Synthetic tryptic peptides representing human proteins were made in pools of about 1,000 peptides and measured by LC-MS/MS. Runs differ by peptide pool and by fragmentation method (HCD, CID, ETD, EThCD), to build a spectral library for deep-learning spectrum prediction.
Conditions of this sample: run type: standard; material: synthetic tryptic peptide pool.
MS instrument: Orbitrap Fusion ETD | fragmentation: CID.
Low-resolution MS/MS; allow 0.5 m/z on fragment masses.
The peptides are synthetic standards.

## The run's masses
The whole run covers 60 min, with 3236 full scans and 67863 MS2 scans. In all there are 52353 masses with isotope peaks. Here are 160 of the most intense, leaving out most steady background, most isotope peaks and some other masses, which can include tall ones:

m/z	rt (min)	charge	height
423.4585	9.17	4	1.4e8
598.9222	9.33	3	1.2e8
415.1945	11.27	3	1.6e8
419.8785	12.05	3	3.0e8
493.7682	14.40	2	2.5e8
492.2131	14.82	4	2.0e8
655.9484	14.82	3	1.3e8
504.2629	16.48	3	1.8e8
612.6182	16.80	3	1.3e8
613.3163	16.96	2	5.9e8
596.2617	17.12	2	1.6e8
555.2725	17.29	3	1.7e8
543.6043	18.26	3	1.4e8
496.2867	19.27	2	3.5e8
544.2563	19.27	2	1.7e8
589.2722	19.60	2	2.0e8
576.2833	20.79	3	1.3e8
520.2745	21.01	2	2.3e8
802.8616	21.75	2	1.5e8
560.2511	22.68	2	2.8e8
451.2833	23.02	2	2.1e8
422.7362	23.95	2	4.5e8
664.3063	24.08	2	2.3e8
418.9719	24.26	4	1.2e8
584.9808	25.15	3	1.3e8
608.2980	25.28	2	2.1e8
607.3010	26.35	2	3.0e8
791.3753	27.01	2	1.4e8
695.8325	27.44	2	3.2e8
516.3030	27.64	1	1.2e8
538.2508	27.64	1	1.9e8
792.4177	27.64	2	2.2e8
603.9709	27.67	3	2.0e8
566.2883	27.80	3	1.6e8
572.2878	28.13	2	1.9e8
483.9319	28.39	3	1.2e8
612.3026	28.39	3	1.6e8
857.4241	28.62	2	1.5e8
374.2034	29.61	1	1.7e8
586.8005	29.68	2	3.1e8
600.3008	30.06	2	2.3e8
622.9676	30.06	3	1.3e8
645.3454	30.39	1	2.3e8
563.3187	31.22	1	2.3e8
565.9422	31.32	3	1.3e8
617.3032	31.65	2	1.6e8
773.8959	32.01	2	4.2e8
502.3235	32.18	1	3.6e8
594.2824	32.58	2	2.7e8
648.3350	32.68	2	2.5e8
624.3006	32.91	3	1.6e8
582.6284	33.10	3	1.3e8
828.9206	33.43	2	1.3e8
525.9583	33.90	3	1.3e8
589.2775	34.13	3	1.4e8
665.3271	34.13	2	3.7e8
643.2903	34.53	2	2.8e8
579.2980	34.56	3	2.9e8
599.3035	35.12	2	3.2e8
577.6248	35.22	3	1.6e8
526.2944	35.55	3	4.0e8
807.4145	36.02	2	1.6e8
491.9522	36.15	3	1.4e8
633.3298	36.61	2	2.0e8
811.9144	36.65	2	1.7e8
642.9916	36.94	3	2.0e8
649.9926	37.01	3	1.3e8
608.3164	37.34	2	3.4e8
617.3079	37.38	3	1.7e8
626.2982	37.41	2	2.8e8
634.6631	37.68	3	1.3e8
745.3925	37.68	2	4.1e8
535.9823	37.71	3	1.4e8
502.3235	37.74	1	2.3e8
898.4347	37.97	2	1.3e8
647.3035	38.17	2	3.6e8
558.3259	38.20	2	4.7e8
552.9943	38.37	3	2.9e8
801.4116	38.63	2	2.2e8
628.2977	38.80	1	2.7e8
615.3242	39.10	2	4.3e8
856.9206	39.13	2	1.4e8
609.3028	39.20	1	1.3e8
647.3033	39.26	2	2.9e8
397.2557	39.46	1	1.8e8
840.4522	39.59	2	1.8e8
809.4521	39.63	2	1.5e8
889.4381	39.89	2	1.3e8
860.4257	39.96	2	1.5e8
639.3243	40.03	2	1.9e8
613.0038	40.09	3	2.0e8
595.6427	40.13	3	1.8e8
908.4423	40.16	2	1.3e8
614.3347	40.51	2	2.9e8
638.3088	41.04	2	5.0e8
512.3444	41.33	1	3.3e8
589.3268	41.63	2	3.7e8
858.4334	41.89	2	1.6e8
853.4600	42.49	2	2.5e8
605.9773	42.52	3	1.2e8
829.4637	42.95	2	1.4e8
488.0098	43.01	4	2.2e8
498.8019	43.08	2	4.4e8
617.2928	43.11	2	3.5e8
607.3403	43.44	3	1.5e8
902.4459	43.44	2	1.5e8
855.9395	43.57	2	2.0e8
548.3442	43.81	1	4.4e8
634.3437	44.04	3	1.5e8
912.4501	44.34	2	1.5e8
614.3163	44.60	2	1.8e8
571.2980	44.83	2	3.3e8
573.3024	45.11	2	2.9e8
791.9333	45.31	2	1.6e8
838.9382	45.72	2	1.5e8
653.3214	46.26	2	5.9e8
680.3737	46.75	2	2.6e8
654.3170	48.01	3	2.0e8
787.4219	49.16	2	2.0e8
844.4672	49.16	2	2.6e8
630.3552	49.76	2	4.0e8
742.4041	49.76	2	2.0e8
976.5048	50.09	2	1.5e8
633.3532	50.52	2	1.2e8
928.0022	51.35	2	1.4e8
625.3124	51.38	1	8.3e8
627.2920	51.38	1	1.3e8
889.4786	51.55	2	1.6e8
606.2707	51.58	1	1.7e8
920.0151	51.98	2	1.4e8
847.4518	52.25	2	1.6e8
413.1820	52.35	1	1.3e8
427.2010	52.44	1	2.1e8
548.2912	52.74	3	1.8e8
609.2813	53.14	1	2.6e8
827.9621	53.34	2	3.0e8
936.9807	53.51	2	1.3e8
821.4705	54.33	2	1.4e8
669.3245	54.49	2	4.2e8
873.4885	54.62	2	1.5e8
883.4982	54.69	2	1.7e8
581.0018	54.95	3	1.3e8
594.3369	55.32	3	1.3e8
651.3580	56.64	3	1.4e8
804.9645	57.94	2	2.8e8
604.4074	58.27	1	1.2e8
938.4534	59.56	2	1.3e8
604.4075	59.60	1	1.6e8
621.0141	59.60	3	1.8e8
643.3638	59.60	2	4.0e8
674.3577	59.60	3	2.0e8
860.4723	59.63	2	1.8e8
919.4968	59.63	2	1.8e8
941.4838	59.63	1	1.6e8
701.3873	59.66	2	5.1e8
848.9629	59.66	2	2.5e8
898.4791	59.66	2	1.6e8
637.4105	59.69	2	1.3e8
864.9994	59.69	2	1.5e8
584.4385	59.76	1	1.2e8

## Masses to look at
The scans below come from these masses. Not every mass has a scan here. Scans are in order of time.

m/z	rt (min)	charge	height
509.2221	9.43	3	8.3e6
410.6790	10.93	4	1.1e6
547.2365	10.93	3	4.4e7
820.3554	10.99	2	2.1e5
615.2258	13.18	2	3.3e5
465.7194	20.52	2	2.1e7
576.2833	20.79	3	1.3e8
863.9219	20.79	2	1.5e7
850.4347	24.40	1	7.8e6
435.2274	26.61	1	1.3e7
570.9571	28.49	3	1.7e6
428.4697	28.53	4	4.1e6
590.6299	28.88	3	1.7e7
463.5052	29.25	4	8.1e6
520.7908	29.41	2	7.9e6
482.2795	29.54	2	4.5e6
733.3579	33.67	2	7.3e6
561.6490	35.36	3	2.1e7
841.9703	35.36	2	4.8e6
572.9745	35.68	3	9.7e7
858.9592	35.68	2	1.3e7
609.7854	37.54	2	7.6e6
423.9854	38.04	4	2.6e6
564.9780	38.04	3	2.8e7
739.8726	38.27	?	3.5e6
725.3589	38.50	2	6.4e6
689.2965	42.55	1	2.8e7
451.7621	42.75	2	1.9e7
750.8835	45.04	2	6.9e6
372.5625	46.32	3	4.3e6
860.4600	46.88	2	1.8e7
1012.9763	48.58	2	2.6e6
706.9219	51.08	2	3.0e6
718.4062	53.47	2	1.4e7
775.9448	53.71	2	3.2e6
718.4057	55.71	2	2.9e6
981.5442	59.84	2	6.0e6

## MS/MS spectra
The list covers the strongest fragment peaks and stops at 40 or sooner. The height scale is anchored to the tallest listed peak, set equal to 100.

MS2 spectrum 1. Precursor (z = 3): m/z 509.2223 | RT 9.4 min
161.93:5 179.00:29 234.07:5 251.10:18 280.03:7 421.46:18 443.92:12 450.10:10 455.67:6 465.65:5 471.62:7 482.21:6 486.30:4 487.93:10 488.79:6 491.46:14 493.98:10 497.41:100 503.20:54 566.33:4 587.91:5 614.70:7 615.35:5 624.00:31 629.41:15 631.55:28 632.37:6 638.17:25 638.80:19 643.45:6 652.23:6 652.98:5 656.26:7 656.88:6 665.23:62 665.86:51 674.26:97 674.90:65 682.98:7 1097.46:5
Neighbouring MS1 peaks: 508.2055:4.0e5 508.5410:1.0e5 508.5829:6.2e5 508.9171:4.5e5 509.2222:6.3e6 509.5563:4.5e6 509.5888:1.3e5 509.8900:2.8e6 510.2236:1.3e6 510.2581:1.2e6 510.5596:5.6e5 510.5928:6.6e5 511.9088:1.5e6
Proposed sequence: IHTGEKPHAC[Carbamidomethyl]DTC[Carbamidomethyl] (99%)
Peak annotations: 179.00 y1, 251.10 b2, 280.03 y2, 421.46 y7-H2O^2+, 450.10 b12^3+, 471.62 y12^3+, 503.20 precursor-H2O^3+, 566.33 b10^2+, 587.91 y10^2+, 614.70 b11-H2O^2+, 624.00 b11^2+, 629.41 y11-H2O^2+, 638.17 y11^2+, 665.23 b12-H2O^2+, 674.26 b12^2+

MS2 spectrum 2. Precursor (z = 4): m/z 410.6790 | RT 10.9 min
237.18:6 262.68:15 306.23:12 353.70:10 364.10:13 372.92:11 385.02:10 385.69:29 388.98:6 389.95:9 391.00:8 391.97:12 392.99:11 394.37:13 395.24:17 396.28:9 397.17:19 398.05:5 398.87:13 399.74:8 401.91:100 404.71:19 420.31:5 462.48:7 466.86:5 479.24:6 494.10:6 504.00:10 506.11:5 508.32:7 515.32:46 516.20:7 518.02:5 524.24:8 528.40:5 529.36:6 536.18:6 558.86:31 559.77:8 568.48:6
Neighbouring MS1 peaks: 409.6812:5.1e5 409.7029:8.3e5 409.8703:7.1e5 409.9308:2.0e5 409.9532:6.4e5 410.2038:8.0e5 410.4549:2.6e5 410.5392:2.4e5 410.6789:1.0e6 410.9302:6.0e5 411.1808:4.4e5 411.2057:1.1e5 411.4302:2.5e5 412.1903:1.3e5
Proposed sequence: VHTGESPHVC[Carbamidomethyl]GDC[Carbamidomethyl]GK (99%)
Peak annotations: 237.18 b2, 262.68 b5^2+, 306.23 b6^2+, 364.10 y3, 395.24 b4, 466.86 y8^2+, 479.24 y4, 515.32 y9^2+, 524.24 b5, 536.18 y5, 558.86 y10^2+

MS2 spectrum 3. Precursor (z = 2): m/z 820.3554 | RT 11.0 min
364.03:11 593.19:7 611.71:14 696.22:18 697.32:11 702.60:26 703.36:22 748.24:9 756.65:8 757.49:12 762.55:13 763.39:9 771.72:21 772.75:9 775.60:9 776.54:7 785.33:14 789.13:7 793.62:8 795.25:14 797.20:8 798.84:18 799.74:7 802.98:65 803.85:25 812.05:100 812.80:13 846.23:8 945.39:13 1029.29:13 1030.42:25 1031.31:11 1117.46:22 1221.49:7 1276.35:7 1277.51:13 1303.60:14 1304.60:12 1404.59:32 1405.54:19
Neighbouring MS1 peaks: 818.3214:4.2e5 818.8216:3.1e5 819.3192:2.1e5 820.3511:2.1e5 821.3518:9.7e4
Proposed sequence: VHTGESPHVC[Carbamidomethyl]GDC[Carbamidomethyl]GK (90%)
Peak annotations: 364.03 y3, 593.19 b6-H2O, 696.22 y6, 702.60 y13^2+, 795.25 y7, 1029.29 y9, 1276.35 b12

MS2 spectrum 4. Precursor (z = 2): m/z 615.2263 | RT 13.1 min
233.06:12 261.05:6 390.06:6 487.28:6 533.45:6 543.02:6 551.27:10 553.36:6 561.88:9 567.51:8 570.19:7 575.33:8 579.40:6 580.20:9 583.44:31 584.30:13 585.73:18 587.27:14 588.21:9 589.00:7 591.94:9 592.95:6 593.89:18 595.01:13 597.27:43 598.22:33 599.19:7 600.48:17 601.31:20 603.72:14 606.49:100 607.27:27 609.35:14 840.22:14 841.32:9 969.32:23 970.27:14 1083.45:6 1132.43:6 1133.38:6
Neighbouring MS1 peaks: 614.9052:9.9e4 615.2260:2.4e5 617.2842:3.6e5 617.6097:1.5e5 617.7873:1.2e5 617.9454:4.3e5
Proposed sequence: PYEC[Carbamidomethyl]EEC[Carbamidomethyl]DK (99%)
Peak annotations: 233.06 a2, 261.05 b2, 390.06 b3, 551.27 y4, 606.49 precursor-H2O^2+, 840.22 y6, 841.32 y6 M+1, 969.32 y7, 970.27 y7 M+1, 1083.45 b8, 1132.43 y8, 1133.38 y8 M+1

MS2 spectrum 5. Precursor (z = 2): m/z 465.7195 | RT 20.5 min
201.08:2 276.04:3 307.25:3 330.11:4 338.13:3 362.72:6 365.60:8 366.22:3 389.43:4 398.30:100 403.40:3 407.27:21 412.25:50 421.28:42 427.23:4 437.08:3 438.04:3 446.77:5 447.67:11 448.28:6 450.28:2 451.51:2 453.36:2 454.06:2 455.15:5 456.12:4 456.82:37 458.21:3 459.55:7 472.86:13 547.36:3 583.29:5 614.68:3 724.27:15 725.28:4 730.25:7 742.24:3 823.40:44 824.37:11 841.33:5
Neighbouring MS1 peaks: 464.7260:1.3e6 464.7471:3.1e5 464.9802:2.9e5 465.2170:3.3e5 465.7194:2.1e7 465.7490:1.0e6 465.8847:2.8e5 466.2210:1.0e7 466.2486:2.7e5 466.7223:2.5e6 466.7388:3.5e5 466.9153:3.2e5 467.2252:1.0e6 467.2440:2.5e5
Proposed sequence: EAFQHEVA (99%)
Peak annotations: 201.08 b2, 330.11 b3-H2O, 421.28 b7^2+, 437.08 y4-H2O, 455.15 y4, 456.82 precursor-H2O^2+, 458.21 b4-H2O, 583.29 y5, 724.27 b6-H2O, 730.25 y6, 742.24 b6, 823.40 b7-H2O, 841.33 b7

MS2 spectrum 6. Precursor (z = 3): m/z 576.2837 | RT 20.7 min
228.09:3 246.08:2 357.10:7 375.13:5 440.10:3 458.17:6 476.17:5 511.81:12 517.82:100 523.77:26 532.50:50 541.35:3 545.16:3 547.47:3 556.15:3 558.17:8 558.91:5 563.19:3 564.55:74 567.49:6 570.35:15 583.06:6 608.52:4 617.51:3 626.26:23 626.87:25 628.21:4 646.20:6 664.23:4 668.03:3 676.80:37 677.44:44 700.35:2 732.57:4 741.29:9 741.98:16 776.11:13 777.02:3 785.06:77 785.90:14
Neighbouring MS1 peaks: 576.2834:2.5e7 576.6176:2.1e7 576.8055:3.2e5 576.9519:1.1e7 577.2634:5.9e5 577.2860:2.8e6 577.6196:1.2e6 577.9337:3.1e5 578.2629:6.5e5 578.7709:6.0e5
Proposed sequence: SASETSTPEHQGGGLLR (99%)
Peak annotations: 228.09 b3-H2O, 246.08 b3, 357.10 b4-H2O, 375.13 b4, 476.17 b5, 532.50 y10^2+, 545.16 b6-H2O, 563.19 b6, 570.35 precursor-H2O^3+, 583.06 y11^2+, 626.26 y12^2+ or b13-H2O^2+, 646.20 b7-H2O, 664.23 b7, 676.80 y13^2+, 700.35 y7, 741.29 y14^2+, 776.11 y15-H2O^2+, 785.06 y15^2+

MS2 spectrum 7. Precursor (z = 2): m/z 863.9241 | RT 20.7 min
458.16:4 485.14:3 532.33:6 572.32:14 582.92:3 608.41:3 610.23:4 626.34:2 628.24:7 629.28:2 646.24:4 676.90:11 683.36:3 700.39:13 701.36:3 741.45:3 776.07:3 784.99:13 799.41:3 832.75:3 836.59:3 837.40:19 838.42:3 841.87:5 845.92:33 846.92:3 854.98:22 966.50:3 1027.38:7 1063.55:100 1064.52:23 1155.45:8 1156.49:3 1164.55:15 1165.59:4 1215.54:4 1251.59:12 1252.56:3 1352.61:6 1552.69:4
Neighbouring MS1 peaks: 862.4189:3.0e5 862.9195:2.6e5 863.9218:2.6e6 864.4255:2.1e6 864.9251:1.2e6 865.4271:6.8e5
Same neutral mass as scan 6, at another charge and at about the same time. The peaks in common include that scan's y7, y10^2+, y11^2+, y13^2+, y14^2+ and y15^2+.
Proposed sequence: SASETSTPEHQGGGLLR (99%)
Peak annotations: 532.33 y10^2+, 572.32 y6, 582.92 y11^2+, 646.24 b7-H2O, 676.90 y13^2+, 683.36 y7-NH3, 700.39 y7, 701.36 y7 M+1, 741.45 y14^2+, 784.99 y15^2+, 837.40 y8, 838.42 y8 M+1, 854.98 precursor-H2O^2+, 966.50 y9, 1027.38 b10, 1063.55 y10, 1064.52 y10 M+1, 1155.45 b11, 1156.49 b11 M+1, 1164.55 y11, 1165.59 y11 M+1, 1251.59 y12, 1352.61 y13, 1552.69 b16

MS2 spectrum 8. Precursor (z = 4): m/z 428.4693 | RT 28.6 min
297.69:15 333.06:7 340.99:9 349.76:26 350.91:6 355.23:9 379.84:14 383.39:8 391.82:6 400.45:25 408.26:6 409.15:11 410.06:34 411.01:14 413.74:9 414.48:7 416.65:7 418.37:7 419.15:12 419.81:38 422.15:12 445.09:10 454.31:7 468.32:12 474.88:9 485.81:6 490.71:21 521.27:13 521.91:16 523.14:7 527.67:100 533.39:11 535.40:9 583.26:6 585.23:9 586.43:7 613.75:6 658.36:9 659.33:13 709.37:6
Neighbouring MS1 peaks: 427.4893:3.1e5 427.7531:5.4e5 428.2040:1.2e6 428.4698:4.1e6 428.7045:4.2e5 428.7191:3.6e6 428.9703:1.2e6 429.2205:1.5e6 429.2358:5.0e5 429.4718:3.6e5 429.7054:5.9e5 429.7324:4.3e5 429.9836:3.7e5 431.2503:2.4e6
Proposed sequence: LQHC[Carbamidomethyl]MAGHQLLQFK (99%)
Peak annotations: 422.15 y3, 445.09 y11^3+, 468.32 b8^2+, 485.81 y8^2+, 521.27 y9^2+ or b4-H2O, 535.40 y4, 709.37 b12^2+

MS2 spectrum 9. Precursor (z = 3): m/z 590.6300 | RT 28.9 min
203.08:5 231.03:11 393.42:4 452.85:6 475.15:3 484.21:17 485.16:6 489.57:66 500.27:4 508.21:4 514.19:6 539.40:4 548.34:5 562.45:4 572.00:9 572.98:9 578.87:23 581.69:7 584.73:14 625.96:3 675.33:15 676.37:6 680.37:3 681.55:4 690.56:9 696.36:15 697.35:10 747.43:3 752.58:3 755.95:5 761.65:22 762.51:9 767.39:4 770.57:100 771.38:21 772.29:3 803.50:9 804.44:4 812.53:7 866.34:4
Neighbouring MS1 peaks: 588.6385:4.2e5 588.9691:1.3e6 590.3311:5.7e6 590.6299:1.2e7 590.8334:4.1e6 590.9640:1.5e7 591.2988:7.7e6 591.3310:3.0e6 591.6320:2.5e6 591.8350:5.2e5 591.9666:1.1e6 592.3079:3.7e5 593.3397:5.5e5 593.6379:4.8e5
Proposed sequence: TEC[Carbamidomethyl]EKAFTQSTNLIK (99%)
Peak annotations: 203.08 a2, 231.03 b2, 452.85 y8^2+, 484.21 b8^2+, 548.34 b9^2+, 584.73 precursor-H2O^3+, 625.96 y11^2+, 675.33 y6, 676.37 y6 M+1, 690.56 y12^2+, 755.95 b13^2+, 770.57 y13^2+, 803.50 y7, 804.44 y7 M+1, 812.53 b14^2+, 866.34 b7

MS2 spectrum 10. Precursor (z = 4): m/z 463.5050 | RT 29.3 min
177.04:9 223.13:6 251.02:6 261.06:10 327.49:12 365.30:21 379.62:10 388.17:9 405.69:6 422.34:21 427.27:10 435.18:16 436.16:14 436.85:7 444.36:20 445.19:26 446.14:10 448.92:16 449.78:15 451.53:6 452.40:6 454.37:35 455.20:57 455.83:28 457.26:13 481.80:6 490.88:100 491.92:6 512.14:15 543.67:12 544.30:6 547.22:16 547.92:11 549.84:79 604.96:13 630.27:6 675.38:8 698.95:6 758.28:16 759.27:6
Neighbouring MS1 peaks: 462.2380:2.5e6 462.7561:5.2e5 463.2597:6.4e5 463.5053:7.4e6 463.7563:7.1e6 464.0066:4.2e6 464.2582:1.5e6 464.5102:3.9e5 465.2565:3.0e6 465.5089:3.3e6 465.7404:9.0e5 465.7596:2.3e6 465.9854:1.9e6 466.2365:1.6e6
Proposed sequence: GFIHSTDLAVRIQTHR (99%)
Peak annotations: 177.04 a2, 379.62 b7^2+, 405.69 y6^2+, 427.27 b8-H2O^2+ or a4, 455.20 b4, 481.80 y8-H2O^2+, 490.88 y8^2+, 512.14 y13^3+ or b10-H2O^2+, 547.22 y9^2+, 549.84 y14^3+, 604.96 y10^2+, 698.95 y12^2+, 758.28 b7, 759.27 b7 M+1

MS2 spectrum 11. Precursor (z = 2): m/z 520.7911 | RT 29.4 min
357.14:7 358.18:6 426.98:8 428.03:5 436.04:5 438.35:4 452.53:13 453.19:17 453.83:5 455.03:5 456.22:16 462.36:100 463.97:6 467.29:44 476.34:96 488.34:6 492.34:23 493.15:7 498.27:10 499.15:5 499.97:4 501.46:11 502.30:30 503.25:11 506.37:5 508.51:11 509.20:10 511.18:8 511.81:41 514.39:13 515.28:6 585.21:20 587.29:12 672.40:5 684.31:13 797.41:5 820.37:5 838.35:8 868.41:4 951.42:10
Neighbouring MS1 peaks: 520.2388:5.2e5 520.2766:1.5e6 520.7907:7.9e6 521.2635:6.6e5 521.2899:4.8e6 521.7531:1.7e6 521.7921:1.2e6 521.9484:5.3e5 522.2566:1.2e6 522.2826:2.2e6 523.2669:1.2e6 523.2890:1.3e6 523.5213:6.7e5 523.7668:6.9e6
Proposed sequence: ATALVSAHSLA (99%)
Peak annotations: 357.14 b4, 456.22 b5, 476.34 b10^2+ or y10-H2O^2+, 498.27 y5, 511.81 precursor-H2O^2+, 585.21 y6, 684.31 y7, 797.41 y8, 820.37 b9-H2O, 838.35 b9, 868.41 y9, 951.42 b10

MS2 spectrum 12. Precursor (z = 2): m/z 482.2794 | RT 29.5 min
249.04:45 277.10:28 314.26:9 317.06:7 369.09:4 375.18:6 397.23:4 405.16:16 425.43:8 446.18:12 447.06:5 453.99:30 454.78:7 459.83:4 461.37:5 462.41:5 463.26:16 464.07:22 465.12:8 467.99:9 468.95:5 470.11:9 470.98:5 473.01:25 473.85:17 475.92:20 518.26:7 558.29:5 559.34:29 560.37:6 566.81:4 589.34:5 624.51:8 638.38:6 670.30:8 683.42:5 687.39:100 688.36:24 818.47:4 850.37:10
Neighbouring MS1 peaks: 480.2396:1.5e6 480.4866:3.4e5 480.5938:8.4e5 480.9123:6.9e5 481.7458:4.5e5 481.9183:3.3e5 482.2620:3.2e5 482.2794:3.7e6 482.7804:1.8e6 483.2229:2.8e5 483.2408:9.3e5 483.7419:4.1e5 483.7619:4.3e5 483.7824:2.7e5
Proposed sequence: LYQLAVEK (99%)
Peak annotations: 249.04 a2, 277.10 b2, 375.18 y3, 405.16 b3, 446.18 y4, 447.06 y4 M+1, 518.26 b4, 559.34 y5, 560.37 y5 M+1, 589.34 b5, 687.39 y6, 688.36 b6, 850.37 y7

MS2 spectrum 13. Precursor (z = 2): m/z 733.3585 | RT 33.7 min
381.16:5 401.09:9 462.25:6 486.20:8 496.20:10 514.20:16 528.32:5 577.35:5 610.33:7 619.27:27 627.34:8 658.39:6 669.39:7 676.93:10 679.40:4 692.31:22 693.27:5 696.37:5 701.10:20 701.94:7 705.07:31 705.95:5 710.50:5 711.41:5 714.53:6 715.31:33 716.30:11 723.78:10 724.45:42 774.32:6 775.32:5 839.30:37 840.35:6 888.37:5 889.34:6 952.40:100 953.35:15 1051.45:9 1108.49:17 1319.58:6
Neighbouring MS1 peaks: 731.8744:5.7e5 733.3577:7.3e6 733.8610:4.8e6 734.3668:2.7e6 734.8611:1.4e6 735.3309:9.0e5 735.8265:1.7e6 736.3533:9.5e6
Proposed sequence: LDEGVLM[Oxidation]DDTTLK (99%)
Peak annotations: 462.25 y4, 486.20 a5, 496.20 b5-H2O, 514.20 b5, 577.35 y5, 619.27 y11^2+, 627.34 b6, 676.93 y12^2+, 692.31 y6, 693.27 y6 M+1, 724.45 precursor-H2O^2+, 774.32 b7, 839.30 y7, 840.35 y7 M+1, 889.34 b8, 952.40 y8, 953.35 y8 M+1, 1051.45 y9, 1108.49 y10, 1319.58 b12

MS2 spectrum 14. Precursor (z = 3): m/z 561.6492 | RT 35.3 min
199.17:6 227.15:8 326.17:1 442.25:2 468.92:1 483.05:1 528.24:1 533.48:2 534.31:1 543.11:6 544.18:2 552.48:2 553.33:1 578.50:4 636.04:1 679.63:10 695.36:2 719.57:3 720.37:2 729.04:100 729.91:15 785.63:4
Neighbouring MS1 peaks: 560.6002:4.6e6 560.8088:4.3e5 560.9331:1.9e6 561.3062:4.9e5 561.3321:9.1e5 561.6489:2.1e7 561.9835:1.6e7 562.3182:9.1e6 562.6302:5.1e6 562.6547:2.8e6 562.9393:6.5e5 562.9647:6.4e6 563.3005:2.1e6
Proposed sequence: IIVSDLHSVGEISSVK (90%)
Peak annotations: 199.17 a2, 227.15 b2, 578.50 y11^2+, 679.63 y13^2+, 729.04 y14^2+, 785.63 y15^2+

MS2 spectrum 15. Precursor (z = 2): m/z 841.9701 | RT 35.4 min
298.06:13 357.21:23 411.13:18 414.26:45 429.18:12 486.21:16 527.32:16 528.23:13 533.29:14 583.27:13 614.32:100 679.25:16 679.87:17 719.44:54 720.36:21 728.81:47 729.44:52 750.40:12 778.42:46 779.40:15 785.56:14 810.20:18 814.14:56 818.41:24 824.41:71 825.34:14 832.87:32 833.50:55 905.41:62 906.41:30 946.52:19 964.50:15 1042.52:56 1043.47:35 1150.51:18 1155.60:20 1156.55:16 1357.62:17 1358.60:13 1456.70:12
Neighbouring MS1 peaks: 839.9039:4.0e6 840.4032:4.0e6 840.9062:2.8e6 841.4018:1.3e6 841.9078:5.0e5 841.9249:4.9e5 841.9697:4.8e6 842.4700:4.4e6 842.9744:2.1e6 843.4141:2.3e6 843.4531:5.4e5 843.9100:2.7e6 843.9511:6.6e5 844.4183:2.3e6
The same neutral mass as scan 14, at another charge and at about the same time. Shared peaks include that scan's y13^2+, y14^2+ and y15^2+.
Proposed sequence: IIVSDLHSVGEISSVK (99%)
Peak annotations: 298.06 a3, 528.23 b5, 533.29 y5, 679.25 y13^2+, 719.44 y7, 720.36 y7 M+1, 728.81 y14^2+, 750.40 a7, 778.42 b7, 779.40 b7 M+1, 785.56 y15^2+, 818.41 y8, 832.87 precursor-H2O^2+, 905.41 y9, 906.41 y9 M+1, 946.52 b9-H2O, 964.50 b9, 1042.52 y10, 1043.47 y10 M+1, 1150.51 b11, 1155.60 y11, 1156.55 y11 M+1, 1357.62 y13, 1358.60 y13 M+1, 1456.70 y14

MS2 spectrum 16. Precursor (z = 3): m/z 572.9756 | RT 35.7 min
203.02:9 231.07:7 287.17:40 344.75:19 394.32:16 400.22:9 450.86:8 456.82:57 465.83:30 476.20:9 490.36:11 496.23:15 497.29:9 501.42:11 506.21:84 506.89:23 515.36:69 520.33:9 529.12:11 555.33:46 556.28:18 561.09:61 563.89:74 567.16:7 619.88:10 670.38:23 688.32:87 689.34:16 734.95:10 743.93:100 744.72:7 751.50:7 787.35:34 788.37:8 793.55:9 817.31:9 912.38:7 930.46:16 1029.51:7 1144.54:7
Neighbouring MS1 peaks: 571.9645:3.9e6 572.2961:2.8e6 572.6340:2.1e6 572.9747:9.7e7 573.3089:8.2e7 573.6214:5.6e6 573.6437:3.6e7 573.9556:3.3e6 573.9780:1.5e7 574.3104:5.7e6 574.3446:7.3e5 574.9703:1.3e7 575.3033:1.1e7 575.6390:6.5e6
Proposed sequence: GGTGTRTWLVDPTLSR (90%)
Peak annotations: 287.17 y5^2+, 344.75 y6^2+, 394.32 y7^2+, 400.22 b8-H2O^2+, 450.86 y8^2+, 456.82 b9-H2O^2+, 465.83 b9^2+, 476.20 y4, 501.42 y13^3+, 506.21 b10-H2O^2+, 515.36 b10^2+, 563.89 b11-H2O^2+, 567.16 precursor-H2O^3+, 670.38 y6-H2O, 688.32 y6, 689.34 y6 M+1, 751.50 y13^2+, 787.35 y7, 788.37 y7 M+1, 817.31 b8, 912.38 b9-H2O, 930.46 b9, 1029.51 b10, 1144.54 b11

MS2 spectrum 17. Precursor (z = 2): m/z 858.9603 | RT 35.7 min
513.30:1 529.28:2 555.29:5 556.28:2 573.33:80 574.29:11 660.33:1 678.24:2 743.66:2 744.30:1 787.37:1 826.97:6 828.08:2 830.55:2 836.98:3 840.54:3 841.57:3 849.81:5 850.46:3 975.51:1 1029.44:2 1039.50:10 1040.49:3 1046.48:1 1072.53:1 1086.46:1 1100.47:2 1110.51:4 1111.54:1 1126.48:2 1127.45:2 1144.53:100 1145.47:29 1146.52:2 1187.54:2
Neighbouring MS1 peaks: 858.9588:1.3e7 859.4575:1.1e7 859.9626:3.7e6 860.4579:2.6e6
Proposed sequence: GGTGTRTWLVDPTLSR (90%)
Peak annotations: 555.29 y5-H2O, 573.33 y5, 574.29 y5 M+1, 830.55 y15^2+, 849.81 precursor-H2O^2+, 1029.44 b10, 1127.45 b11-NH3, 1144.53 b11, 1145.47 b11 M+1

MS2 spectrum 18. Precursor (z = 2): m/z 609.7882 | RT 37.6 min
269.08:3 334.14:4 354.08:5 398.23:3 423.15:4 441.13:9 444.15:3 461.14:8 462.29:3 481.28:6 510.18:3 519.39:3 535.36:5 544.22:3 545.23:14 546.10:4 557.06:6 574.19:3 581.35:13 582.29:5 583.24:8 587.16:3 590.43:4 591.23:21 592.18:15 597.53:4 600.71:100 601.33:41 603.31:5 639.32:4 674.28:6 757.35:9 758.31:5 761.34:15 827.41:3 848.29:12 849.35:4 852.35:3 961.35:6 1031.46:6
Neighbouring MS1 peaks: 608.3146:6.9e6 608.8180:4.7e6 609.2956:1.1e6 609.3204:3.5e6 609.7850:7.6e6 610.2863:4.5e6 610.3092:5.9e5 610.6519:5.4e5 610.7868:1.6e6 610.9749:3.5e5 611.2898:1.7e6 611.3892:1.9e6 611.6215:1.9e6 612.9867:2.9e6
Proposed sequence: QELSSEFEHL (99%)
Peak annotations: 269.08 y2, 354.08 b3-NH3, 398.23 y3, 441.13 b4-NH3, 481.28 y8^2+, 545.23 y4 or b5, 600.71 precursor-H2O^2+, 761.34 y6, 848.29 y7, 849.35 y7 M+1, 961.35 y8

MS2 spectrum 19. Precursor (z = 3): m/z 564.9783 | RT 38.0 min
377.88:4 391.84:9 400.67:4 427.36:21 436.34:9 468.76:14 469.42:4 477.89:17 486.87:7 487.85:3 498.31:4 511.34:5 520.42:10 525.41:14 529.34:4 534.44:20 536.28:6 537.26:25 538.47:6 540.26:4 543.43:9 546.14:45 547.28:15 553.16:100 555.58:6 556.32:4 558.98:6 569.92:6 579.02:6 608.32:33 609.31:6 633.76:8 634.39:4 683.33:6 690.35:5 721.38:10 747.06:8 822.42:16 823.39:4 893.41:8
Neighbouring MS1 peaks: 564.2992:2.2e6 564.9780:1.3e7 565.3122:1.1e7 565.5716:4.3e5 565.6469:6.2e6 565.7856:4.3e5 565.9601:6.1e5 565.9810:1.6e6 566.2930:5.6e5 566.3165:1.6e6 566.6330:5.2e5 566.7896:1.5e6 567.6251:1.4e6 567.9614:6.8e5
Proposed sequence: EALLHHVATIANTFR (99%)
Peak annotations: 391.84 b7-H2O^2+, 400.67 b7^2+, 427.36 b8-H2O^2+ or b4, 436.34 b8^2+, 477.89 b9-H2O^2+, 486.87 b9^2+, 534.44 b10-H2O^2+, 536.28 a5, 537.26 y4, 543.43 b10^2+, 579.02 b11^2+, 608.32 y5, 609.31 y5 M+1, 633.76 y11^2+, 683.33 b6-H2O, 690.35 y12^2+, 721.38 y6, 747.06 y13^2+, 822.42 y7, 823.39 y7 M+1, 893.41 y8

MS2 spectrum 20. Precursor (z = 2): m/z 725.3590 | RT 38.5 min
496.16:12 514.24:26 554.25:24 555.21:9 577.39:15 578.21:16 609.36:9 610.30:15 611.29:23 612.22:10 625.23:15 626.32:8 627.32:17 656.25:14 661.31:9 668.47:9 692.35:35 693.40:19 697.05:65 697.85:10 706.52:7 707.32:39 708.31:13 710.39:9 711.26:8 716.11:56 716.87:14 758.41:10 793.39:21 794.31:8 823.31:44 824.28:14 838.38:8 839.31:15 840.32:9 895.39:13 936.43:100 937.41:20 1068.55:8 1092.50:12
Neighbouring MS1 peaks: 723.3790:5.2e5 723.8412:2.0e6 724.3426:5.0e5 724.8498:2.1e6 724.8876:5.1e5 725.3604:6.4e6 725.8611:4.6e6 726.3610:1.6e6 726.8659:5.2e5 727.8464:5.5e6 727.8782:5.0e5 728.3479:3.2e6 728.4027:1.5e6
Compared with scan 13, this peptide measures about 16.00 Da lighter. Recurring here: scan 13's b5, b6, y5 and y6. Shifted by that mass, divided by the ion's charge: that scan's b7 to 758.41, y7 to 823.31, y8 to 936.43, y10 to 1092.50, y11^2+ to 611.29.
Proposed sequence: LDEGVLMDDTTLK (99%)
Peak annotations: 496.16 b5-H2O, 514.24 b5, 577.39 y5, 609.36 b6-H2O, 611.29 y11^2+, 627.32 b6, 692.35 y6, 693.40 y6 M+1, 716.11 precursor-H2O^2+, 758.41 b7, 823.31 y7, 824.28 y7 M+1, 936.43 y8, 937.41 y8 M+1, 1092.50 y10

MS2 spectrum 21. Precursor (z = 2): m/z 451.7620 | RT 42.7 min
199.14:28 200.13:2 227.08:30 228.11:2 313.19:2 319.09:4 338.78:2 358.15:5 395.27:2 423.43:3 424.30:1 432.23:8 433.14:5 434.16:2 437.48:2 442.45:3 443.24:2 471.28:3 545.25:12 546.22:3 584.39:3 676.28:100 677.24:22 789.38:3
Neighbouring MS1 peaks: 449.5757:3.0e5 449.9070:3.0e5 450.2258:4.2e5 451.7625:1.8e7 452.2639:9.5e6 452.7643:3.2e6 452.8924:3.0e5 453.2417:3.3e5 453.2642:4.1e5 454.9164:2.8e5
Proposed sequence: IIMILYH (99%)
Peak annotations: 199.14 a2, 227.08 b2, 319.09 y2, 338.78 y5^2+, 358.15 b3, 432.23 y3, 471.28 b4, 545.25 y4, 546.22 y4 M+1, 584.39 b5, 676.28 y5, 677.24 y5 M+1, 789.38 y6

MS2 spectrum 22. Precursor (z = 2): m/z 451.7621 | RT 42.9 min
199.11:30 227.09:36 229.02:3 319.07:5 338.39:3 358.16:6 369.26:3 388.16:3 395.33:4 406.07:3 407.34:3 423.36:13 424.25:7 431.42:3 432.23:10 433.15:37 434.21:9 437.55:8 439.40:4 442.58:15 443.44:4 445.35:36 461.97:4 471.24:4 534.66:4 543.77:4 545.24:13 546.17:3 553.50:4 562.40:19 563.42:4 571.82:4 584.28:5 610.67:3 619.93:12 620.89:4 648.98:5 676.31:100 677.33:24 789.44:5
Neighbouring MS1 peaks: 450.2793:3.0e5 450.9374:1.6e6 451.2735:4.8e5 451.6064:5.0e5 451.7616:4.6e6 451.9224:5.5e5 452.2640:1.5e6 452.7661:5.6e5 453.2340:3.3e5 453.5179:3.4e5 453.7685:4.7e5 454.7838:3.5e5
Same precursor as scan 21 and at about the same time. Recurring here: scan 21's b3, b4, b5, y2, y3, y4, y5 and y6.
Proposed sequence: IIMILYH (99%)
Peak annotations: 199.11 a2, 227.09 b2, 319.07 y2, 358.16 b3, 395.33 y6^2+, 432.23 y3, 442.58 precursor-H2O^2+, 471.24 b4, 545.24 y4, 546.17 y4 M+1, 584.28 b5, 676.31 y5, 677.33 y5 M+1, 789.44 y6

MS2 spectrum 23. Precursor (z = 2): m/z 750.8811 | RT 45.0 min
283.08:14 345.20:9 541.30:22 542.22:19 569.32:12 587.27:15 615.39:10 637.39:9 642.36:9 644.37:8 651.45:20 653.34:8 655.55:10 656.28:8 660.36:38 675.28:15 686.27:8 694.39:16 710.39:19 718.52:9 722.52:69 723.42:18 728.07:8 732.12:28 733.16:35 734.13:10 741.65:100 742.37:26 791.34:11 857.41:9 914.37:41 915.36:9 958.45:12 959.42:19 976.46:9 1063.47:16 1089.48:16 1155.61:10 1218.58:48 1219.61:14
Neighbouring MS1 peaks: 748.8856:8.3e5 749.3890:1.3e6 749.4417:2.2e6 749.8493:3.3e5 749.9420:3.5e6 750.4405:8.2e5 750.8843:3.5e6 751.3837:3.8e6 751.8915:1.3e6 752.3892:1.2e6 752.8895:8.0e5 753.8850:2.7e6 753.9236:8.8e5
Proposed sequence: ASLSDIGFGKLETY (99%)
Peak annotations: 283.08 y2, 569.32 b6-H2O, 587.27 b6, 615.39 y11^2+, 644.37 b7, 653.34 y5, 660.36 b13^2+, 710.39 y6, 741.65 precursor-H2O^2+, 791.34 b8, 857.41 y7, 914.37 y8, 915.36 y8 M+1, 958.45 b10-H2O, 959.42 b10-NH3, 976.46 b10, 1089.48 b11, 1218.58 b12, 1219.61 b12 M+1

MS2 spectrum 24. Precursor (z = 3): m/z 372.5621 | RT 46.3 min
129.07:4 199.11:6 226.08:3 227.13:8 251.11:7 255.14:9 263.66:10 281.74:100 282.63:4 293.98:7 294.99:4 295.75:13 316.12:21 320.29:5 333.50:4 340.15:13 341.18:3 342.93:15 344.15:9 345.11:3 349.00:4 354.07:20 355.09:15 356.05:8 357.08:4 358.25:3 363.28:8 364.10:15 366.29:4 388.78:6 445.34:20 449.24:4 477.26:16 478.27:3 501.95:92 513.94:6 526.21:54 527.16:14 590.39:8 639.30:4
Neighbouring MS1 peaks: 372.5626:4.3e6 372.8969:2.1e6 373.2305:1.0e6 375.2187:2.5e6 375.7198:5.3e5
Proposed sequence: LLHLIWIHA (99%)
Peak annotations: 199.11 a2, 227.13 b2 or y2, 263.66 y4^2+, 295.75 b5^2+, 320.29 y5^2+, 340.15 y3, 342.93 b8^3+, 364.10 b3, 388.78 b6^2+, 445.34 y7^2+ or b7^2+, 477.26 b4, 478.27 b4 M+1, 501.95 y8^2+, 513.94 b8^2+, 526.21 y4, 527.16 y4 M+1, 590.39 b5, 639.30 y5

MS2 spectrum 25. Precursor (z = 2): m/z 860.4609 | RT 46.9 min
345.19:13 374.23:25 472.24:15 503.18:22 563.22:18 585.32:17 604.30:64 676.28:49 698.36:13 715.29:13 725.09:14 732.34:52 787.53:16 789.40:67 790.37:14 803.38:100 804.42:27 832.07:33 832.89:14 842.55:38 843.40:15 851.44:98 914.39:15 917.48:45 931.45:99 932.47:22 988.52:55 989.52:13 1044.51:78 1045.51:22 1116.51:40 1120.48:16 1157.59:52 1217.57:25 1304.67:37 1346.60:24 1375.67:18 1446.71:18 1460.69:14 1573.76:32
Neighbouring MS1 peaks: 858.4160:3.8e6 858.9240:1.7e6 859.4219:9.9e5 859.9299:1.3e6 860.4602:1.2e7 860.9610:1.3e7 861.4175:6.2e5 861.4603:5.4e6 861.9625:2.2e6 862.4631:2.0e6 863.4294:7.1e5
Proposed sequence: C[Carbamidomethyl]IAAFLLQAQTENIK (99%)
Peak annotations: 345.19 b3, 374.23 y3, 503.18 y4, 563.22 b5, 604.30 y5, 676.28 b6, 715.29 y6-NH3, 732.34 y6, 789.40 b7, 790.37 b7 M+1, 803.38 y7, 804.42 y7 M+1, 851.44 precursor-H2O^2+, 914.39 y8-NH3, 917.48 b8, 931.45 y8, 932.47 y8 M+1, 988.52 b9, 989.52 b9 M+1, 1044.51 y9, 1045.51 y9 M+1, 1116.51 b10, 1157.59 y10, 1217.57 b11, 1304.67 y11, 1346.60 b12, 1375.67 y12, 1446.71 y13, 1460.69 b13, 1573.76 b14

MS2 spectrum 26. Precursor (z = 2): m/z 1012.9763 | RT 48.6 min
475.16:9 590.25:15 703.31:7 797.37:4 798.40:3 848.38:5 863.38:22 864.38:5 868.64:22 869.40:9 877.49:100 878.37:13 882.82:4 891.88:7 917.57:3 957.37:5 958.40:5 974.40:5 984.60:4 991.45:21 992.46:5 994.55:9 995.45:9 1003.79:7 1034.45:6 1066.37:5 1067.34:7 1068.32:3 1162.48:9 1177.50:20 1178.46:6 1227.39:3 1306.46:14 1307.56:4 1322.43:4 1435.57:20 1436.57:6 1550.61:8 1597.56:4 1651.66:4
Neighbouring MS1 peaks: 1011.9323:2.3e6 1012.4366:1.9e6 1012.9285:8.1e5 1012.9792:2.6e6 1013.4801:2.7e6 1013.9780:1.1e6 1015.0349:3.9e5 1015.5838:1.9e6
Proposed sequence: IEFSLEEWQC[Carbamidomethyl]LDTAQR (99%)
Peak annotations: 475.16 y4, 590.25 y5 or b5, 703.31 y6, 848.38 b7, 863.38 y7, 864.38 y7 M+1, 882.82 y14-H2O^2+, 891.88 y14^2+, 974.40 y8-NH3, 991.45 y8, 992.46 y8 M+1, 1034.45 b8, 1162.48 b9, 1177.50 y9, 1178.46 y9 M+1, 1306.46 y10, 1307.56 y10 M+1, 1322.43 b10, 1435.57 y11 or b11, 1550.61 b12, 1651.66 b13

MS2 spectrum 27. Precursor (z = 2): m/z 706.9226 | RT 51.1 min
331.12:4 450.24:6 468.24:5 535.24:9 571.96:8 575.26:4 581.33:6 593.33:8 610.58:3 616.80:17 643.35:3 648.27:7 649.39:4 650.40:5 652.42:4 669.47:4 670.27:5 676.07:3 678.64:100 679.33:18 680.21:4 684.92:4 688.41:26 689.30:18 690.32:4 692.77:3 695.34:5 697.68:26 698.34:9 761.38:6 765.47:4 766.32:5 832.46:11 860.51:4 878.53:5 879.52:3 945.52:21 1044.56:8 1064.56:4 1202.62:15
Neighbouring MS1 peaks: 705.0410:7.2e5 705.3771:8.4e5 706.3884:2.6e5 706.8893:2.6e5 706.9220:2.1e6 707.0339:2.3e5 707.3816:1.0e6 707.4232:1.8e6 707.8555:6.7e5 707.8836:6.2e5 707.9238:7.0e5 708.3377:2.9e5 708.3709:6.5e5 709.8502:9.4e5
Proposed sequence: PLGTVIALISVSDK (99%)
Peak annotations: 331.12 y3-H2O, 450.24 b5-H2O, 468.24 b5, 535.24 y5, 581.33 b6, 593.33 y12-H2O^2+ or y12-NH3^2+, 648.27 y6, 649.39 y6 M+1, 652.42 b7, 697.68 precursor-H2O^2+, 761.38 y7, 765.47 b8, 832.46 y8, 860.51 b9-H2O, 878.53 b9, 879.52 b9 M+1, 945.52 y9, 1044.56 y10, 1064.56 b11, 1202.62 y12

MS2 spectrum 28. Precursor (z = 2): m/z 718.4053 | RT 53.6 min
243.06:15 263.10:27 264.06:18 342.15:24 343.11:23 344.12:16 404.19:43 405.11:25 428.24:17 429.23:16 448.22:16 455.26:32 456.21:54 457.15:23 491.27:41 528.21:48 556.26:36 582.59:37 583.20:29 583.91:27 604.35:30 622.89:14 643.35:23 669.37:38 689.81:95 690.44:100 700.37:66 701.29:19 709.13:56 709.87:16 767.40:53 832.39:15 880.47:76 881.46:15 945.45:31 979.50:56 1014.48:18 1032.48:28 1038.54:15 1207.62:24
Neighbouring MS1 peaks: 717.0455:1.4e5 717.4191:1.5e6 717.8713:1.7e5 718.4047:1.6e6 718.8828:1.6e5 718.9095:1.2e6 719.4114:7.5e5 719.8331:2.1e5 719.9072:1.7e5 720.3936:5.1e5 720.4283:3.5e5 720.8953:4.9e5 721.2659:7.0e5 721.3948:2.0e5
Proposed sequence: VEDIVIYLSSLGK (99%)
Peak annotations: 344.12 b3, 404.19 y4, 457.15 b4, 491.27 y5, 556.26 b5, 604.35 y6, 669.37 b6, 709.13 precursor-H2O^2+, 767.40 y7, 832.39 b7, 880.47 y8, 881.46 y8 M+1, 945.45 b8, 979.50 y9, 1014.48 b9-H2O, 1032.48 b9, 1207.62 y11

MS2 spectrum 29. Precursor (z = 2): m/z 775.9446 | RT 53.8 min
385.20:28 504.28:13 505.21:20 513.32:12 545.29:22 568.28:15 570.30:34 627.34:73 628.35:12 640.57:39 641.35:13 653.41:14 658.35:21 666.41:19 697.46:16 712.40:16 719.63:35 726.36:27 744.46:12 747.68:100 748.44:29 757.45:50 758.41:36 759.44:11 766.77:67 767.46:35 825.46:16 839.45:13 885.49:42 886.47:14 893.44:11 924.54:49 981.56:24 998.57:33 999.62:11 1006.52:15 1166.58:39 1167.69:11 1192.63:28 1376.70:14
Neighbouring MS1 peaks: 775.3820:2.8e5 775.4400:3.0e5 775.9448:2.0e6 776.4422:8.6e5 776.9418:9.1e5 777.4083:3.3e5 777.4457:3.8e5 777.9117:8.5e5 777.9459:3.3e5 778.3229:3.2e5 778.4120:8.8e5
Proposed sequence: GTSLGHLQVLWLAR (99%)
Peak annotations: 545.29 y4, 568.28 y9^2+, 653.41 y11^2+ or b12^2+, 658.35 y5, 666.41 b7, 747.68 y13^2+, 757.45 y6, 766.77 precursor-H2O^2+, 885.49 y7, 886.47 y7 M+1, 893.44 b9, 981.56 y8-NH3, 998.57 y8, 999.62 y8 M+1, 1006.52 b10, 1192.63 y10 or b11, 1376.70 b13

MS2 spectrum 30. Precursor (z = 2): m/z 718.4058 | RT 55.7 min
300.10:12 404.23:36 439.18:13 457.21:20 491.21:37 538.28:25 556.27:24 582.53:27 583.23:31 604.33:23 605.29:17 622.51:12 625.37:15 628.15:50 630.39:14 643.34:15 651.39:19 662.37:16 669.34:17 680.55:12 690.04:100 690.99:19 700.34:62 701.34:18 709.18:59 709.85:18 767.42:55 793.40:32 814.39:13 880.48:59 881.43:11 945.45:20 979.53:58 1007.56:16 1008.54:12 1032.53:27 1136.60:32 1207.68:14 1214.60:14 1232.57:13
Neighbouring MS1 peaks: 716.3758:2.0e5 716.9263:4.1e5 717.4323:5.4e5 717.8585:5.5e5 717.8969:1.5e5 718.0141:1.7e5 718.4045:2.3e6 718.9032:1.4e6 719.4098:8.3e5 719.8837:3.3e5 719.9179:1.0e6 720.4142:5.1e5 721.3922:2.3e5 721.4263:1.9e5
The same precursor as scan 28, but 2 min later. Recurring here: that scan's b9, y4, y5, y6, y7, y8, y9 and y11.
Proposed sequence: VEDIVIYLSSLGK (99%)
Peak annotations: 300.10 y3-NH3, 404.23 y4, 439.18 b4-H2O, 457.21 b4, 491.21 y5, 538.28 b5-H2O, 556.27 b5, 604.33 y6, 651.39 b6-H2O, 669.34 b6, 709.18 precursor-H2O^2+, 767.42 y7, 814.39 b7-H2O, 880.48 y8, 881.43 y8 M+1, 945.45 b8, 979.53 y9, 1032.53 b9, 1207.68 y11, 1214.60 b11-H2O, 1232.57 b11

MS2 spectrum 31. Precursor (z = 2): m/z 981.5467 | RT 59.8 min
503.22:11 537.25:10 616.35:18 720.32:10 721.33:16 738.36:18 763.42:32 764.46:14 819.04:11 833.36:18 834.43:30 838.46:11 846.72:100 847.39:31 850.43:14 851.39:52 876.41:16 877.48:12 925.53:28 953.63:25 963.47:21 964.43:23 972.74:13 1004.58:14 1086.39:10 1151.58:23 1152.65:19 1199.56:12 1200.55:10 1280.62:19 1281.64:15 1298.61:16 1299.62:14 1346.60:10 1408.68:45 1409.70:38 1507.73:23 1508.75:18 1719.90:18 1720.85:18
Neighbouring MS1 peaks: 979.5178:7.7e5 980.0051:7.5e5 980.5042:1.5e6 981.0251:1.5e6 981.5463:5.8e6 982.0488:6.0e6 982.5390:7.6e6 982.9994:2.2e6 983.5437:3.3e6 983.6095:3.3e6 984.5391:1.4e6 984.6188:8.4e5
Proposed sequence: LNNLVQEFQIFLENLK (90%)
Peak annotations: 503.22 y4, 537.25 b5-NH3, 616.35 y5, 763.42 y6, 764.46 y6 M+1, 876.41 y7, 877.48 y7 M+1, 972.74 precursor-H2O^2+, 1004.58 y8, 1086.39 b9, 1151.58 y9, 1152.65 y9 M+1, 1199.56 b10, 1200.55 b10 M+1, 1280.62 y10, 1281.64 y10 M+1, 1346.60 b11, 1408.68 y11, 1409.70 y11 M+1, 1507.73 y12, 1508.75 y12 M+1

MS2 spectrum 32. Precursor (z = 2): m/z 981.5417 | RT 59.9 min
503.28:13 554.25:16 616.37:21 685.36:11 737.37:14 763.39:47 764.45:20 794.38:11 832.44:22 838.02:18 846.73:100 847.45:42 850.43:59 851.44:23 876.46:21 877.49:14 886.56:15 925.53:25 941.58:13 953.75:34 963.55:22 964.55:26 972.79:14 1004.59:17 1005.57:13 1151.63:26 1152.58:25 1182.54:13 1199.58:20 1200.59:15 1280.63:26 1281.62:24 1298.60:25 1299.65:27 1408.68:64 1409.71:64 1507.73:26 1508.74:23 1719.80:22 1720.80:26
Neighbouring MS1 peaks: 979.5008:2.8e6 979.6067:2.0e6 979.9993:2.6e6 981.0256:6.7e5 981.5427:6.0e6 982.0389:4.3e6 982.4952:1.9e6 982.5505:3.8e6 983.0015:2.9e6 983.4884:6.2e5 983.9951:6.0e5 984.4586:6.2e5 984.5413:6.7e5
The same precursor as scan 31 and at about the same time. The peaks in common include that scan's y5, y6, y7, y8, y9, y10, y11 and y12.
Proposed sequence: LNNLVQEFQIFLENLK (99%)
Peak annotations: 503.28 y4, 554.25 b5, 616.37 y5, 763.39 y6, 764.45 y6 M+1, 794.38 b7-NH3, 876.46 y7, 877.49 y7 M+1, 972.79 precursor-H2O^2+, 1004.59 y8, 1005.57 y8 M+1, 1151.63 y9, 1182.54 b10-NH3, 1199.58 b10, 1200.59 b10 M+1, 1280.63 y10, 1281.62 y10 M+1, 1408.68 y11, 1409.71 y11 M+1, 1507.73 y12, 1508.74 y12 M+1

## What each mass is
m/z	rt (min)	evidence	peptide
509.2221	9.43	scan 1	IHTGEKPHAC[Carbamidomethyl]DTC[Carbamidomethyl]
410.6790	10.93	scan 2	VHTGESPHVC[Carbamidomethyl]GDC[Carbamidomethyl]GK
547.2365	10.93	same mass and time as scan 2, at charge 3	VHTGESPHVC[Carbamidomethyl]GDC[Carbamidomethyl]GK
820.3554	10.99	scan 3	VHTGESPHVC[Carbamidomethyl]GDC[Carbamidomethyl]GK
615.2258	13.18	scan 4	PYEC[Carbamidomethyl]EEC[Carbamidomethyl]DK
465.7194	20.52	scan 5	EAFQHEVA
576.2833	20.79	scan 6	SASETSTPEHQGGGLLR
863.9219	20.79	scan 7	SASETSTPEHQGGGLLR
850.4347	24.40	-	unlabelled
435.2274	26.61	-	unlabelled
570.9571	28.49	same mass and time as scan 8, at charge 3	LQHC[Carbamidomethyl]MAGHQLLQFK
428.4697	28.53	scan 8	LQHC[Carbamidomethyl]MAGHQLLQFK
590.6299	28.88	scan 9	TEC[Carbamidomethyl]EKAFTQSTNLIK
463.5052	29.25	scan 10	GFIHSTDLAVRIQTHR
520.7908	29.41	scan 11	ATALVSAHSLA
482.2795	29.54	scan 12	LYQLAVEK
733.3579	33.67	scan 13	LDEGVLM[Oxidation]DDTTLK
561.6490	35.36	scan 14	IIVSDLHSVGEISSVK
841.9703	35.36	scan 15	IIVSDLHSVGEISSVK
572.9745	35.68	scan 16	GGTGTRTWLVDPTLSR
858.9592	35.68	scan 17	GGTGTRTWLVDPTLSR
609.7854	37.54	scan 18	QELSSEFEHL
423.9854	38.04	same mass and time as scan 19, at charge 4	EALLHHVATIANTFR
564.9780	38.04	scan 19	EALLHHVATIANTFR
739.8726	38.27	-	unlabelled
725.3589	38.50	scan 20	LDEGVLMDDTTLK
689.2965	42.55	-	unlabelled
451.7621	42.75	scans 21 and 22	IIMILYH
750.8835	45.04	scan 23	ASLSDIGFGKLETY
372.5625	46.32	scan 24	LLHLIWIHA
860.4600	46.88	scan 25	C[Carbamidomethyl]IAAFLLQAQTENIK
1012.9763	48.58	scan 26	IEFSLEEWQC[Carbamidomethyl]LDTAQR
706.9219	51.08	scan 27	PLGTVIALISVSDK
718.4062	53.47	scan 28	VEDIVIYLSSLGK
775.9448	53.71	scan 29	GTSLGHLQVLWLAR
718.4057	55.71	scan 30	VEDIVIYLSSLGK
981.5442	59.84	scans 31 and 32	LNNLVQEFQIFLENLK